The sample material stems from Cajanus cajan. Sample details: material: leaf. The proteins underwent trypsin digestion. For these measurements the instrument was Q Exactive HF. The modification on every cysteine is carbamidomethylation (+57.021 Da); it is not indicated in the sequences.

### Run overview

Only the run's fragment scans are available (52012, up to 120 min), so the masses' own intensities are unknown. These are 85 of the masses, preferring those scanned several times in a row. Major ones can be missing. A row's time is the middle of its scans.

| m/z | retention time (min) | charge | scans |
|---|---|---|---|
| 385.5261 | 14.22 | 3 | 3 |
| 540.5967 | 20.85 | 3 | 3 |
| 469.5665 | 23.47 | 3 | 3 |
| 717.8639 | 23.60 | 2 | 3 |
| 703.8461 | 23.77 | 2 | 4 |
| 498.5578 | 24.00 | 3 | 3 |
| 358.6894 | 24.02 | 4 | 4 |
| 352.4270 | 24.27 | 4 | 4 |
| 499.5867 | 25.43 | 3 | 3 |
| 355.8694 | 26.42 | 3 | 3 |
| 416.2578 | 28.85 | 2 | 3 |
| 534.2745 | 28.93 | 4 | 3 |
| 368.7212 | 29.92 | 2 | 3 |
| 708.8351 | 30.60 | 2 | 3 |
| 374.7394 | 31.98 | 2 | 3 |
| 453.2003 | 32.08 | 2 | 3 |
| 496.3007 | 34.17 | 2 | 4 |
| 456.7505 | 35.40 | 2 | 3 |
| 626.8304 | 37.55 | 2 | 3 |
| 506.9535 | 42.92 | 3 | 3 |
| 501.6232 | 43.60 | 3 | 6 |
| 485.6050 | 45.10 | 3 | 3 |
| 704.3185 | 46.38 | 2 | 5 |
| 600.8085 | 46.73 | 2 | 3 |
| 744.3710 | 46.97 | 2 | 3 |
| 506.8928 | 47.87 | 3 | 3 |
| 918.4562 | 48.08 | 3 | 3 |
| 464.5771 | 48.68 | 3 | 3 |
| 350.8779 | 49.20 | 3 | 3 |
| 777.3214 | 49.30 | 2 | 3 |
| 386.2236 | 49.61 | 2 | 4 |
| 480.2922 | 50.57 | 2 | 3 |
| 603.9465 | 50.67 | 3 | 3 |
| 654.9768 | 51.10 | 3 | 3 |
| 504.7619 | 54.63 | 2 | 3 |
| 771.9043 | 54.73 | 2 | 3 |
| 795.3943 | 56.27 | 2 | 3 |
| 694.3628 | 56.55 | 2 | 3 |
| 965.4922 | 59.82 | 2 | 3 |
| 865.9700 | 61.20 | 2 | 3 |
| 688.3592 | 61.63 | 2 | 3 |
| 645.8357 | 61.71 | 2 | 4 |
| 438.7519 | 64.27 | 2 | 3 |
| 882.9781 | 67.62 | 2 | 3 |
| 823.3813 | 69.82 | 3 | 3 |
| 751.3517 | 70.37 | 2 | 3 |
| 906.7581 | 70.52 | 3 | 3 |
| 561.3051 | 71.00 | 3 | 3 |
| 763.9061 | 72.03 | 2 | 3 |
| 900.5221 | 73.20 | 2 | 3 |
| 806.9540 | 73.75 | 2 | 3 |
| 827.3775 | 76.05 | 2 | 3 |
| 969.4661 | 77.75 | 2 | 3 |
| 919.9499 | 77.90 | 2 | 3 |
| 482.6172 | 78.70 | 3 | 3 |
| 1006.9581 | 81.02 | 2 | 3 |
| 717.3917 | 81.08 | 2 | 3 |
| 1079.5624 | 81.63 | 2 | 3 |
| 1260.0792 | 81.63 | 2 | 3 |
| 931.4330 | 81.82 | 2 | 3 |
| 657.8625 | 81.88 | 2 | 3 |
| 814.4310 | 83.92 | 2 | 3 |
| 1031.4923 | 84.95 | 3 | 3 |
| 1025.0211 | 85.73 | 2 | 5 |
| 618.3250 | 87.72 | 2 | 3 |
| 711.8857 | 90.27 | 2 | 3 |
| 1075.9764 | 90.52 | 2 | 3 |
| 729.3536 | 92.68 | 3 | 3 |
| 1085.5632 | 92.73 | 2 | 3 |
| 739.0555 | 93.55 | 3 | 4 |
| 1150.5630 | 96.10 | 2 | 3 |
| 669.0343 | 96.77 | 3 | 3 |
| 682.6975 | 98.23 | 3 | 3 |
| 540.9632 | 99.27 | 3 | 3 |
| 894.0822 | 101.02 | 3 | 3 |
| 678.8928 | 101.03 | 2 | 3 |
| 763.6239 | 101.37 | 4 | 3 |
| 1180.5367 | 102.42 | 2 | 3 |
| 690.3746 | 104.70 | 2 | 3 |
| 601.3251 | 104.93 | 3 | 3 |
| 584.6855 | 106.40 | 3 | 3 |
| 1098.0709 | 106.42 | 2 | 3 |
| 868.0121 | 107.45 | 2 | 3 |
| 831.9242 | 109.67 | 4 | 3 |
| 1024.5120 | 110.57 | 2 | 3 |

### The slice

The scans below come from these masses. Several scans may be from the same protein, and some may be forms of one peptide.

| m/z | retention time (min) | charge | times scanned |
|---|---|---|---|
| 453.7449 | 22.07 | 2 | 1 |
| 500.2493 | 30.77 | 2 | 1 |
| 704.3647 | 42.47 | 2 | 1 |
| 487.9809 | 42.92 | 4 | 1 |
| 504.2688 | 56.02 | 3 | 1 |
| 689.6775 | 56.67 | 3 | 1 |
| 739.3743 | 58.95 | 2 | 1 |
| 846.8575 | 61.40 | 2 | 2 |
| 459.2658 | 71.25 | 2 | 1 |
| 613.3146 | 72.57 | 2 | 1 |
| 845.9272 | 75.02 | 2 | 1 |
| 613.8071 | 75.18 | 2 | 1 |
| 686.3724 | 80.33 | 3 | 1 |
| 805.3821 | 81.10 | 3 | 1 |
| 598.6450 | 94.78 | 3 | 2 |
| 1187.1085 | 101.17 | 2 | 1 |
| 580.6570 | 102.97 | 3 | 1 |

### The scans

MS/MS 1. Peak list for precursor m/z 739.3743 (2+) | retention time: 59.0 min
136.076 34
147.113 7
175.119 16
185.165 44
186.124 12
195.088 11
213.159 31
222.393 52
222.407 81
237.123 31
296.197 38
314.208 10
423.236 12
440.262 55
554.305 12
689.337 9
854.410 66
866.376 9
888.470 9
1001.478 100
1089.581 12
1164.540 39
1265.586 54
Peaks accounted for:
| m/z | ion |
|---|---|
| 136.08 | immonium Y |
| 175.12 | y1 |
| 185.17 | a2 |
| 213.16 | b2 |
| 296.20 | b3-H2O |
| 314.21 | b3 |
| 423.24 | y4-NH3 |
| 440.26 | y4 |
| 554.31 | y5 |
| 854.41 | y8 |
| 1001.48 | y9 |
| 1164.54 | y10 |
| 1265.59 | y11 |
Call: VLTYFNGENPPAR
Est. probability: 0.99

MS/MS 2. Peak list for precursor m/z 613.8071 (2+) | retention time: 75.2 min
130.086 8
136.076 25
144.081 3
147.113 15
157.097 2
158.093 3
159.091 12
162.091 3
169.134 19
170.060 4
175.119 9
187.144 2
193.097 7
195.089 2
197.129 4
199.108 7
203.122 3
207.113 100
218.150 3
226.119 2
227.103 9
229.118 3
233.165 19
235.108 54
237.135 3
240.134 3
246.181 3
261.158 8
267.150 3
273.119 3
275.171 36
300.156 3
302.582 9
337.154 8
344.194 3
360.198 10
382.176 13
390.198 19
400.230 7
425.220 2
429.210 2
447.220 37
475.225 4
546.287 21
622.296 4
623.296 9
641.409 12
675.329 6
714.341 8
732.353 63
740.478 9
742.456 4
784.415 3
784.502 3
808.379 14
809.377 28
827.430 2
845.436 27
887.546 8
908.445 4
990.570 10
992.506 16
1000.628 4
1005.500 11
Peaks accounted for:
| m/z | ion |
|---|---|
| 130.09 | y1-NH3 |
| 147.11 | y1 |
| 157.10 | int(VG) |
| 207.11 | a2 |
| 218.15 | y2 |
| 229.12 | int(EV) |
| 233.17 | int(FL-CO) |
| 235.11 | b2 |
| 261.16 | int(FL) |
| 275.17 | y3 |
| 300.16 | int(LGE) |
| 382.18 | b3 |
| 390.20 | y4 |
| 447.22 | y5 |
| 546.29 | y6 |
| 675.33 | y7 |
| 714.34 | y8-H2O |
| 732.35 | y8 |
| 827.43 | y9-H2O |
| 845.44 | y9 |
| 992.51 | y10 |
Call: SFFLGEVGN[+0.9840]GAK
Est. probability: 0.99

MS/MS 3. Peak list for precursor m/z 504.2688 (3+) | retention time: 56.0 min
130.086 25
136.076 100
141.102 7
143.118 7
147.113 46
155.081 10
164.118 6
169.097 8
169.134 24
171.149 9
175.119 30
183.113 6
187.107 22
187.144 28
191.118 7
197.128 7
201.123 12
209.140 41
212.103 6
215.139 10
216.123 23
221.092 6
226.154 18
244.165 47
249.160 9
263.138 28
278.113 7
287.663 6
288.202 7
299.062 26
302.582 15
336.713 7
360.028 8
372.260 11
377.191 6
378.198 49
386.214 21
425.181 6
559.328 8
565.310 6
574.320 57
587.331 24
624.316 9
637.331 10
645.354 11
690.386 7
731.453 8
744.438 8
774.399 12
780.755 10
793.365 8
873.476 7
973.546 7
Peaks accounted for:
| m/z | ion |
|---|---|
| 130.09 | y1-NH3 |
| 136.08 | immonium Y |
| 147.11 | y1 |
| 183.11 | b2-NH3 |
| 278.11 | int(GGY) |
| 287.66 | y6²⁺ |
| 378.20 | y4 |
| 425.18 | int(GGYF) |
| 574.32 | y6 |
| 624.32 | b6 |
| 645.35 | y7 |
| 774.40 | y8 |
Call: AKGGYFLEAPVSGSK
Est. probability: 0.90

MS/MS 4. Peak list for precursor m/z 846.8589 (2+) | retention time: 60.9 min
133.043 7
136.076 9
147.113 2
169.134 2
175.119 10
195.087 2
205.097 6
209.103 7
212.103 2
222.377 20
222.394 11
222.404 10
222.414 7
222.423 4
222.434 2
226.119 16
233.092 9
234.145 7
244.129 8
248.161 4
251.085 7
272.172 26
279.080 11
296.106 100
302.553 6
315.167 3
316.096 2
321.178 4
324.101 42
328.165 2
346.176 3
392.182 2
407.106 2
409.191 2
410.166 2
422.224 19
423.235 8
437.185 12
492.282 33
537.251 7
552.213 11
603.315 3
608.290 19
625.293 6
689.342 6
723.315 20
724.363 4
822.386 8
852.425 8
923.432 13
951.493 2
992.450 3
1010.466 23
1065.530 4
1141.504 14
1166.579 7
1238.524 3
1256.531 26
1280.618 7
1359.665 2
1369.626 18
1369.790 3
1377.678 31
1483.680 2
Peaks accounted for:
| m/z | ion |
|---|---|
| 133.04 | a1 |
| 136.08 | immonium Y |
| 147.11 | y1 |
| 234.15 | y2 |
| 296.11 | a2 |
| 321.18 | y3 |
| 324.10 | b2 |
| 392.18 | int(YID) |
| 409.19 | a3 |
| 422.22 | y4 |
| 437.19 | b3 |
| 537.25 | y5 |
| 552.21 | b4 |
| 608.29 | y6 |
| 723.32 | y7 |
| 822.39 | y8 |
| 923.43 | y9 |
| 992.45 | y10-H2O |
| 1010.47 | y10 |
| 1141.50 | y11 |
| 1238.52 | y12-H2O |
| 1256.53 | y12 |
| 1369.63 | y13 |
Call: CYIDMSTVDADTSSK
Est. probability: 0.99

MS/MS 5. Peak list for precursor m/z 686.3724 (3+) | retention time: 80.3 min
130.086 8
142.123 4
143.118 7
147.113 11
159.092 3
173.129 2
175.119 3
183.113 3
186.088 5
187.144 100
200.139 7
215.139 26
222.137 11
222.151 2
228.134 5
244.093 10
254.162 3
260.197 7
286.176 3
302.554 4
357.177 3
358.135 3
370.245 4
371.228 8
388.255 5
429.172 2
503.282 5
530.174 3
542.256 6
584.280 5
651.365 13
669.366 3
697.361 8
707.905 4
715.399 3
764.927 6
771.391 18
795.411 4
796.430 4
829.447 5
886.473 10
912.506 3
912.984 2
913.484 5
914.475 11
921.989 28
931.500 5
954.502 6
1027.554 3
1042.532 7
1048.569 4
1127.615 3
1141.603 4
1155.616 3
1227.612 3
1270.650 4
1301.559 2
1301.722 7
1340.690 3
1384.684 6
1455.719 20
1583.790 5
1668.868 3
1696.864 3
Peaks accounted for: no ion series assigned
Call: no reliable match

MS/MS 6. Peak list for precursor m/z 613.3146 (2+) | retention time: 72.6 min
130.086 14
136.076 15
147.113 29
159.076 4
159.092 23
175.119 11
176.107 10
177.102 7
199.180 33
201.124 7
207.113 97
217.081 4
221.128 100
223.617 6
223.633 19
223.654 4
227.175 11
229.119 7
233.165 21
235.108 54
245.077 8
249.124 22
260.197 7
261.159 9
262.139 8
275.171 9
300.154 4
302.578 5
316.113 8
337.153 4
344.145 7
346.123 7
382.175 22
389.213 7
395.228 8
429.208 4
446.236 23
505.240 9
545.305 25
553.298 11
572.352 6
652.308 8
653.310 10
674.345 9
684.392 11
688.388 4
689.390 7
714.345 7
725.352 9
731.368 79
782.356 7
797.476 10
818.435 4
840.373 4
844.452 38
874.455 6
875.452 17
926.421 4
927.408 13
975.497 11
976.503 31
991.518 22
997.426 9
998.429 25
Relative to scan 2, the neutral mass is about 0.98 Da lighter. Shared peaks include that scan's b2, b3, y1 and y3. Shifted by that mass: that scan's y4 to 389.21, y5 to 446.24, y6 to 545.31, y7 to 674.35, y8 to 731.37.
Peaks accounted for:
| m/z | ion |
|---|---|
| 130.09 | y1-NH3 |
| 147.11 | y1 |
| 201.12 | y2-NH3 |
| 207.11 | a2 |
| 229.12 | int(EV) |
| 233.17 | int(FL-CO) |
| 235.11 | b2 |
| 261.16 | int(FL) |
| 275.17 | y3 |
| 300.15 | int(LGE) |
| 382.18 | b3 |
| 389.21 | y4 |
| 429.21 | y5-NH3 |
| 446.24 | y5 |
| 545.31 | y6 |
| 674.35 | y7 |
| 714.35 | y8-NH3 |
| 731.37 | y8 |
| 844.45 | y9 |
| 991.52 | y10 |
Call: SFFLGEVGNGAK
Est. probability: 0.99

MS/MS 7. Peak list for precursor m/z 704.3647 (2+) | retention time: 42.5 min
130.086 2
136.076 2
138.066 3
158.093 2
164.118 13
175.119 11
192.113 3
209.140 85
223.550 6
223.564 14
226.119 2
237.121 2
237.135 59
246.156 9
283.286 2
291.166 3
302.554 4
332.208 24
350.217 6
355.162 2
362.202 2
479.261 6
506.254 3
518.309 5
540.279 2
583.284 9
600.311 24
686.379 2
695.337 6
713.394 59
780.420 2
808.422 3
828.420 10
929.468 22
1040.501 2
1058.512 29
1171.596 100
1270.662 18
Peaks accounted for: no ion series assigned
Call: no peptide assigned

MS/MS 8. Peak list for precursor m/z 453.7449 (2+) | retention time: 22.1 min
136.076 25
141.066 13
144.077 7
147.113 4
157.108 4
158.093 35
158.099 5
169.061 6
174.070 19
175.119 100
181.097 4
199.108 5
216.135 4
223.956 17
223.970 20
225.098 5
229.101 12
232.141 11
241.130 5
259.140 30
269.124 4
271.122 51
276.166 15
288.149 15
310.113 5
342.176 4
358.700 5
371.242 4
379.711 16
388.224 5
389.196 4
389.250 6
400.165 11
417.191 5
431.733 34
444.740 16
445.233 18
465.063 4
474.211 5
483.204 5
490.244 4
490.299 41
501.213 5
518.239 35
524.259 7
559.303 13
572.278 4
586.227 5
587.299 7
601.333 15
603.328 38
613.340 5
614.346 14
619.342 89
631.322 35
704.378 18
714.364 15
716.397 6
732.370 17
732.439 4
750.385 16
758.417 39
Peaks accounted for:
| m/z | ion |
|---|---|
| 157.11 | y1-H2O |
| 158.09 | y1-NH3 |
| 175.12 | y1 |
| 259.14 | y2-NH3 |
| 271.12 | b2-NH3 |
| 276.17 | y2 |
| 288.15 | b2 |
| 371.24 | y3-H2O |
| 379.71 | y6-NH3²⁺ |
| 388.22 | y6²⁺ |
| 389.20 | a3 |
| 389.25 | y3 |
| 400.17 | b3-NH3 |
| 417.19 | b3 |
| 444.74 | precursor-H2O²⁺ |
| 445.23 | precursor-NH3²⁺ |
| 490.24 | a4 |
| 490.30 | y4 |
| 501.21 | b4-NH3 |
| 518.24 | b4 |
| 601.33 | y5-H2O |
| 603.33 | a5 |
| 619.34 | y5 |
| 631.32 | b5 |
| 704.38 | a6 |
| 714.36 | b6-H2O |
| 732.37 | b6 |
| 758.42 | y6-NH3 |
Call: MRETITR
Est. probability: 0.99

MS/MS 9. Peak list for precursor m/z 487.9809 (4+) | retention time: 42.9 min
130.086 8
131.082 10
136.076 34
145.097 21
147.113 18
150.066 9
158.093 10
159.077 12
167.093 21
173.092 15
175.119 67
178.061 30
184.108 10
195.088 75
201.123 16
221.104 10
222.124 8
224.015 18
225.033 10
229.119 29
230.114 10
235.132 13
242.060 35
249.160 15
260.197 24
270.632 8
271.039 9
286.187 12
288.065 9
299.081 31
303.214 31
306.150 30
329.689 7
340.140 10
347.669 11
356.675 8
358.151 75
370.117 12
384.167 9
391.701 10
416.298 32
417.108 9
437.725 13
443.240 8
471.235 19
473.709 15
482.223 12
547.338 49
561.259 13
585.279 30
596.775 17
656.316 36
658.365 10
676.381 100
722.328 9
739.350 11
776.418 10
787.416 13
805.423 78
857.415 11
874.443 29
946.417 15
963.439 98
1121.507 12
Peaks accounted for: no ion series assigned
Call: not identified
Some peaks fit a peptide that may have been co-isolated: GHYLNATAGTCEEMIKR, charge 4, m/z 488.48; its peaks: y1 175.12, b2 195.09, y2 303.21, b3 358.15, y3 416.30, b4 471.24, y4 547.34, b5 585.28, b6 656.32, y5 676.38, y6 805.42

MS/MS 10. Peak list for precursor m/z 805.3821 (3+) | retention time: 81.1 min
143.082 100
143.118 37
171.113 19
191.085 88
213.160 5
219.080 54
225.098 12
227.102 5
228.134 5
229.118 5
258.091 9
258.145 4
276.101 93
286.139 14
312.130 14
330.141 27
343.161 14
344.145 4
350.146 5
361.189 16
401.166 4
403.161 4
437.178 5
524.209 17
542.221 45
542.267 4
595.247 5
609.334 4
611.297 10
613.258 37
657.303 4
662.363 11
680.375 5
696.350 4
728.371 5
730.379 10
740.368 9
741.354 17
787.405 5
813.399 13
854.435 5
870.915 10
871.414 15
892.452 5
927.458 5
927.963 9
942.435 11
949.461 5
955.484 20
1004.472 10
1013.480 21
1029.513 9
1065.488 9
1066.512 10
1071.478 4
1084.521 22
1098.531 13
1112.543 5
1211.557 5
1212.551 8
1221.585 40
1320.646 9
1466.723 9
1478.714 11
Peaks accounted for:
| m/z | ion |
|---|---|
| 143.12 | int(GL-CO) |
| 171.11 | int(GL) |
| 191.09 | a2 |
| 219.08 | b2 |
| 225.10 | int(HS) |
| 228.13 | int(GLG) |
| 229.12 | int(DL) |
| 258.09 | b3-H2O |
| 258.15 | int(SAV) |
| 276.10 | b3 |
| 286.14 | int(LGD) |
| 312.13 | y3-H2O |
| 330.14 | y3 |
| 343.16 | int(GLGD) |
| 344.15 | int(DLD) |
| 350.15 | int(PDH) |
| 401.17 | int(GDLD) |
| 437.18 | int(PDHS) |
| 524.21 | y5-H2O |
| 542.22 | y5 |
| 595.25 | y6-H2O |
| 611.30 | y11²⁺ |
| 613.26 | y6 |
| 696.35 | y13²⁺ |
| 741.35 | y7 |
| 813.40 | y15²⁺ |
| 854.44 | y8 |
| 870.92 | y16²⁺ |
| 871.41 | y16²⁺ M+1 |
| 927.46 | y17²⁺ |
| 927.96 | b18-H2O²⁺ |
| 955.48 | y9 |
| 1004.47 | y19-H2O²⁺ |
| 1013.48 | y19²⁺ |
| 1066.51 | y10-H2O |
| 1084.52 | y10 |
| 1098.53 | y21²⁺ |
| 1221.59 | y11 |
| 1320.65 | y12 |
| 1478.71 | y14 |
Call: SMGLGDLDFSAVHETLKAPDHSS
Est. probability: 0.99

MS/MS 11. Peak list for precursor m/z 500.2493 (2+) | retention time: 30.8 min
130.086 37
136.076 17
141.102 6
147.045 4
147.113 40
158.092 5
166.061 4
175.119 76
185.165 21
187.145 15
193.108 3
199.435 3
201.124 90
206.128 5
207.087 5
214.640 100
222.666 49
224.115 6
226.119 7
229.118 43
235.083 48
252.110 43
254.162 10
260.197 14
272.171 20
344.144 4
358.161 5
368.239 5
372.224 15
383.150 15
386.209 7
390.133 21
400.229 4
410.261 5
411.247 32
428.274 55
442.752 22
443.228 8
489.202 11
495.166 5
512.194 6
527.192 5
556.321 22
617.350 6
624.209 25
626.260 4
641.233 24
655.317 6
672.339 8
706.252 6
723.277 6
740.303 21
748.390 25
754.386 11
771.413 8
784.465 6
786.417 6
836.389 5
Peaks accounted for:
| m/z | ion |
|---|---|
| 130.09 | y1-NH3 |
| 147.11 | y1 |
| 224.12 | a2 |
| 235.08 | b2-NH3 |
| 252.11 | b2 |
| 260.20 | y2 |
| 358.16 | int(EEV) |
| 383.15 | b3 |
| 390.13 | int(MEE) |
| 443.23 | y7²⁺ |
| 489.20 | int(MEEV) |
| 495.17 | b4-NH3 |
| 512.19 | b4 |
| 527.19 | int(HMEE) |
| 617.35 | y5 |
| 624.21 | b5-NH3 |
| 641.23 | b5 |
| 723.28 | b6-NH3 |
| 740.30 | b6 |
| 748.39 | y6 |
Call: NHMEEVIK
Est. probability: 0.99

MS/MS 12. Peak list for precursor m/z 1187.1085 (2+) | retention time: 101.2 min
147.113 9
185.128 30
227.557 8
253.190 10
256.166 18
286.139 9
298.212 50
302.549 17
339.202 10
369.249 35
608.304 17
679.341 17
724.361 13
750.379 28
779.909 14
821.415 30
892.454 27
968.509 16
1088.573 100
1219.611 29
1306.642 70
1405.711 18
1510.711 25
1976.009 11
Peaks accounted for:
| m/z | ion |
|---|---|
| 147.11 | y1 |
| 185.13 | b2 |
| 256.17 | int(ALA) |
| 286.14 | int(LGD) |
| 298.21 | b3 |
| 339.20 | int(PVAA) |
| 369.25 | b4 |
| 608.30 | y5 |
| 679.34 | y6 |
| 750.38 | y7 |
| 821.42 | y8 |
| 892.45 | y9 |
| 968.51 | b10 |
| 1088.57 | y11 |
| 1219.61 | y12 |
| 1306.64 | y13 |
| 1405.71 | y14 |
Call: LALALGDENAVSMPVAAAANEAFK
Est. probability: 0.99

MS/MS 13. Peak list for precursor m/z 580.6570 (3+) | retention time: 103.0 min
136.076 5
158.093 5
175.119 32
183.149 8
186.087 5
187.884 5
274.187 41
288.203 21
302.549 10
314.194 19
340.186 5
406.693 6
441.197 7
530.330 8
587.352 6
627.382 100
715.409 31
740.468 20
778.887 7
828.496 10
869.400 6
Peaks accounted for: no ion series assigned
Call: not identified

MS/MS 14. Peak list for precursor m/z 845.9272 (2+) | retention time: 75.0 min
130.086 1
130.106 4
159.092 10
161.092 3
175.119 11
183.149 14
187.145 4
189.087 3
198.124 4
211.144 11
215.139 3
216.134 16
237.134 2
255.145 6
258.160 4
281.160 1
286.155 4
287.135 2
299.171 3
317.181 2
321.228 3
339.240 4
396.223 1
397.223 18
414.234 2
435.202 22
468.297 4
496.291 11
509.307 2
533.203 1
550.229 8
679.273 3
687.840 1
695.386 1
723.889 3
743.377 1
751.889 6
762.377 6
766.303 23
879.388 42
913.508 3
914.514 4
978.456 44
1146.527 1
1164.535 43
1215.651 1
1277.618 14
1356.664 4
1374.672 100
Peaks accounted for:
| m/z | ion |
|---|---|
| 159.09 | immonium W |
| 161.09 | a2 |
| 175.12 | y1 |
| 183.15 | int(PL-CO) |
| 189.09 | b2 |
| 198.12 | int(SK-H2O) |
| 211.14 | int(PL) |
| 216.13 | int(SK) |
| 258.16 | int(WV-CO) |
| 286.16 | int(WV) |
| 287.14 | y2-NH3 |
| 299.17 | b3-H2O |
| 317.18 | b3 |
| 339.24 | int(KPL) |
| 396.22 | b4-H2O |
| 397.22 | int(PLW) |
| 414.23 | b4 |
| 435.20 | y3 |
| 496.29 | int(PLWV) |
| 509.31 | b5-H2O |
| 533.20 | y4-NH3 |
| 550.23 | y4 |
| 679.27 | y5 |
| 687.84 | y11²⁺ |
| 695.39 | b6-H2O |
| 743.38 | y12-NH3²⁺ |
| 751.89 | y12²⁺ |
| 766.30 | y6 |
| 879.39 | y7 |
| 978.46 | y8 |
| 1146.53 | y9-H2O |
| 1164.54 | y9 |
| 1277.62 | y10 |
| 1356.66 | y11-H2O |
| 1374.67 | y11 |
Call: TSKPLWVISEDMER
Est. probability: 0.99

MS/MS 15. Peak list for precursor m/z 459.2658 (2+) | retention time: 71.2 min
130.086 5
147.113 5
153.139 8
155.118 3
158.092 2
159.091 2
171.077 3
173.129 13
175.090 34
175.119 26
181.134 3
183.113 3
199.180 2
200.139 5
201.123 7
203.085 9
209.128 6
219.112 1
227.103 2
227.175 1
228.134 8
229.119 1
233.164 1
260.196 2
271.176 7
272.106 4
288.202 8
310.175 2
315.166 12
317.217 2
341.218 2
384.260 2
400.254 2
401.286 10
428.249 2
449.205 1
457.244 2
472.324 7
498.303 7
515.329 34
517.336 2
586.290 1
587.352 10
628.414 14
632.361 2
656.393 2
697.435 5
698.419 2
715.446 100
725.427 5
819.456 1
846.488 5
Peaks accounted for:
| m/z | ion |
|---|---|
| 158.09 | y1-NH3 |
| 173.13 | int(SI-CO) |
| 175.09 | a2 |
| 175.12 | y1 |
| 183.11 | int(SI-H2O) |
| 199.18 | int(LL-CO) |
| 200.14 | int(IN-CO) |
| 201.12 | int(SI) |
| 203.09 | b2 |
| 227.18 | int(LL) |
| 228.13 | int(IN) |
| 271.18 | y2-NH3 |
| 272.11 | b3-H2O |
| 288.20 | y2 |
| 315.17 | int(SIN) |
| 341.22 | int(INL) |
| 384.26 | y3-NH3 |
| 401.29 | y3 |
| 428.25 | int(SINL) |
| 498.30 | y4-NH3 |
| 515.33 | y4 |
| 628.41 | y5 |
| 697.44 | y6-H2O |
| 698.42 | y6-NH3 |
| 715.45 | y6 |
| 846.49 | y7 |
Call: AMSINLLR
Est. probability: 0.99

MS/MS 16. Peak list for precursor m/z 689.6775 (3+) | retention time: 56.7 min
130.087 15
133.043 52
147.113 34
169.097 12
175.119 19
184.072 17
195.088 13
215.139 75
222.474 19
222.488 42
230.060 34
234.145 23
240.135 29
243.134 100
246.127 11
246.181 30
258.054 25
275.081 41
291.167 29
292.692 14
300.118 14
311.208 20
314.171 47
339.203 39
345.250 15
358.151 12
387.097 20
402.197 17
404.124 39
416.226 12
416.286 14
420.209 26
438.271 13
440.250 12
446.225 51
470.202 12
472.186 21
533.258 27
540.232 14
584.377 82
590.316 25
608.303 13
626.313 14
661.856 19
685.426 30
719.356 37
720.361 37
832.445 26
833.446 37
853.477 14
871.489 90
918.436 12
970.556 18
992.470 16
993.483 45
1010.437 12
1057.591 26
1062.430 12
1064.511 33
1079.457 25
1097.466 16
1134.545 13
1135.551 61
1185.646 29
Peaks accounted for:
| m/z | ion |
|---|---|
| 130.09 | y1-NH3 |
| 133.04 | a1 |
| 147.11 | y1 |
| 240.14 | int(PAA) |
| 246.18 | y2 |
| 258.05 | b2-NH3 |
| 275.08 | b2 |
| 292.69 | y6²⁺ |
| 339.20 | int(PAAV) |
| 345.25 | y3 |
| 387.10 | b3-NH3 |
| 404.12 | b3 |
| 416.29 | y4 |
| 438.27 | int(PAAVV) |
| 470.20 | b8²⁺ |
| 540.23 | b10-H2O²⁺ |
| 584.38 | y6 |
| 661.86 | y14²⁺ |
| 685.43 | y7 |
| 853.48 | y9-H2O |
| 871.49 | y9 |
| 970.56 | y10 |
| 1010.44 | b9 |
| 1057.59 | y11 |
| 1079.46 | b10-H2O |
| 1097.47 | b10 |
| 1185.65 | y13 |
Call: CNELVEHGASVGETPAAVVK
Est. probability: 0.99
Apparently also in the isolation window: LEAACIEAVESGK, charge 2, m/z 688.84; its peaks: b2 243.13, y3 291.17, b3 314.17, y4 420.21, y6 590.32, y7 719.36, y8 832.45, y9 992.47, y11 1134.55

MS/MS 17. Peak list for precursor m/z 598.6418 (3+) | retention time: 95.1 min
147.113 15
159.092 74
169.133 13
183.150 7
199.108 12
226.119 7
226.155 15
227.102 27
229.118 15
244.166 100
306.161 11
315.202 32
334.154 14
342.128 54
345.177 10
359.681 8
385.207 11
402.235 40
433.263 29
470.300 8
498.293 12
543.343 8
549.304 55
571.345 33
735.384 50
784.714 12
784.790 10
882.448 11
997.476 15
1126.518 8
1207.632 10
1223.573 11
Peaks accounted for:
| m/z | ion |
|---|---|
| 147.11 | y1 |
| 159.09 | immonium W |
| 199.11 | int(PE-CO) |
| 226.16 | y2-H2O |
| 227.10 | int(PE) |
| 229.12 | int(DL) |
| 244.17 | y2 |
| 306.16 | int(FW-CO) |
| 315.20 | y3 |
| 334.15 | int(FW) |
| 342.13 | int(PED) |
| 345.18 | b3 |
| 359.68 | y6-NH3²⁺ |
| 385.21 | y4-NH3 |
| 402.24 | y4 |
| 470.30 | int(KDLL) |
| 549.30 | y5 |
| 571.35 | b5 |
| 735.38 | y6 |
| 882.45 | y7 |
| 997.48 | y8 |
| 1126.52 | y9 |
| 1223.57 | y10 |
Call: TKDLLPEDFWFSAPK
Est. probability: 0.99

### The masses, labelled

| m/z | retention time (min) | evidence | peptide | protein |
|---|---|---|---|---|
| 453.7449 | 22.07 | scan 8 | MRETITR | clpP |
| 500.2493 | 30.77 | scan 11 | NHMEEVIK | Phosphatidylinositol-3,4,5-trisphosphate 3-phosphatase and dual-specificity protein phosphatase PTEN (A0A151U7T6) |
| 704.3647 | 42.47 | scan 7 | not assigned | - |
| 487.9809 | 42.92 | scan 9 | not assigned | - |
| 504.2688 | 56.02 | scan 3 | AKGGYFLEAPVSGSK | Oxidoreductase GLYR1 (A0A151SSC9) |
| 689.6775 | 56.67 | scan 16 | CNELVEHGASVGETPAAVVK | Oxidoreductase GLYR1 (A0A151SSC9) |
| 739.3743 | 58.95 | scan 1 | VLTYFNGENPPAR | Phosphatidylinositol-3,4,5-trisphosphate 3-phosphatase and dual-specificity protein phosphatase PTEN (A0A151U7T6) |
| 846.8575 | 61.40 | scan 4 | CYIDMSTVDADTSSK | Oxidoreductase GLYR1 (A0A151SSC9) |
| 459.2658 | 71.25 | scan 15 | AMSINLLR | Oxidoreductase GLYR1 (A0A151SSC9) |
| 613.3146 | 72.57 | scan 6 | SFFLGEVGNGAK | Oxidoreductase GLYR1 (A0A151SSC9) |
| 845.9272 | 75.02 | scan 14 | TSKPLWVISEDMER | clpP |
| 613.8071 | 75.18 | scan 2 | SFFLGEVGN[+0.9840]GAK | Oxidoreductase GLYR1 (A0A151SSC9) |
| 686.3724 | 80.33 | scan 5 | not assigned | - |
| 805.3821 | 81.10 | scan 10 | SMGLGDLDFSAVHETLKAPDHSS | Oxidoreductase GLYR1 (A0A151SSC9) |
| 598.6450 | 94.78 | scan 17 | TKDLLPEDFWFSAPK | Phosphatidylinositol-3,4,5-trisphosphate 3-phosphatase and dual-specificity protein phosphatase PTEN (A0A151U7T6) |
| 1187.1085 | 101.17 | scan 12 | LALALGDENAVSMPVAAAANEAFK | Oxidoreductase GLYR1 (A0A151SSC9) |
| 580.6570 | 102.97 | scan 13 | not assigned | - |

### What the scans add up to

- Scans 1, 11 and 17: 3 peptides of Phosphatidylinositol-3,4,5-trisphosphate 3-phosphatase and dual-specificity protein phosphatase PTEN (KK1_008071, A0A151U7T6). These scans cover residues 188-195, 321-333 and 371-385 of its 622 residues.
- Scans 2, 3, 4, 6, 10, 12, 15 and 16: 7 peptides of Oxidoreductase GLYR1 (KK1_003926, A0A151SSC9). These scans cover residues 14-21, 36-55, 88-102, 109-123, 156-167, 241-264 and 268-290 of its 290 residues.
- Scans 8 and 14: 2 peptides of ATP-dependent Clp protease proteolytic subunit (clpP, A0A1D8DAS9). These scans cover residues 150-156 and 162-175 of its 196 residues.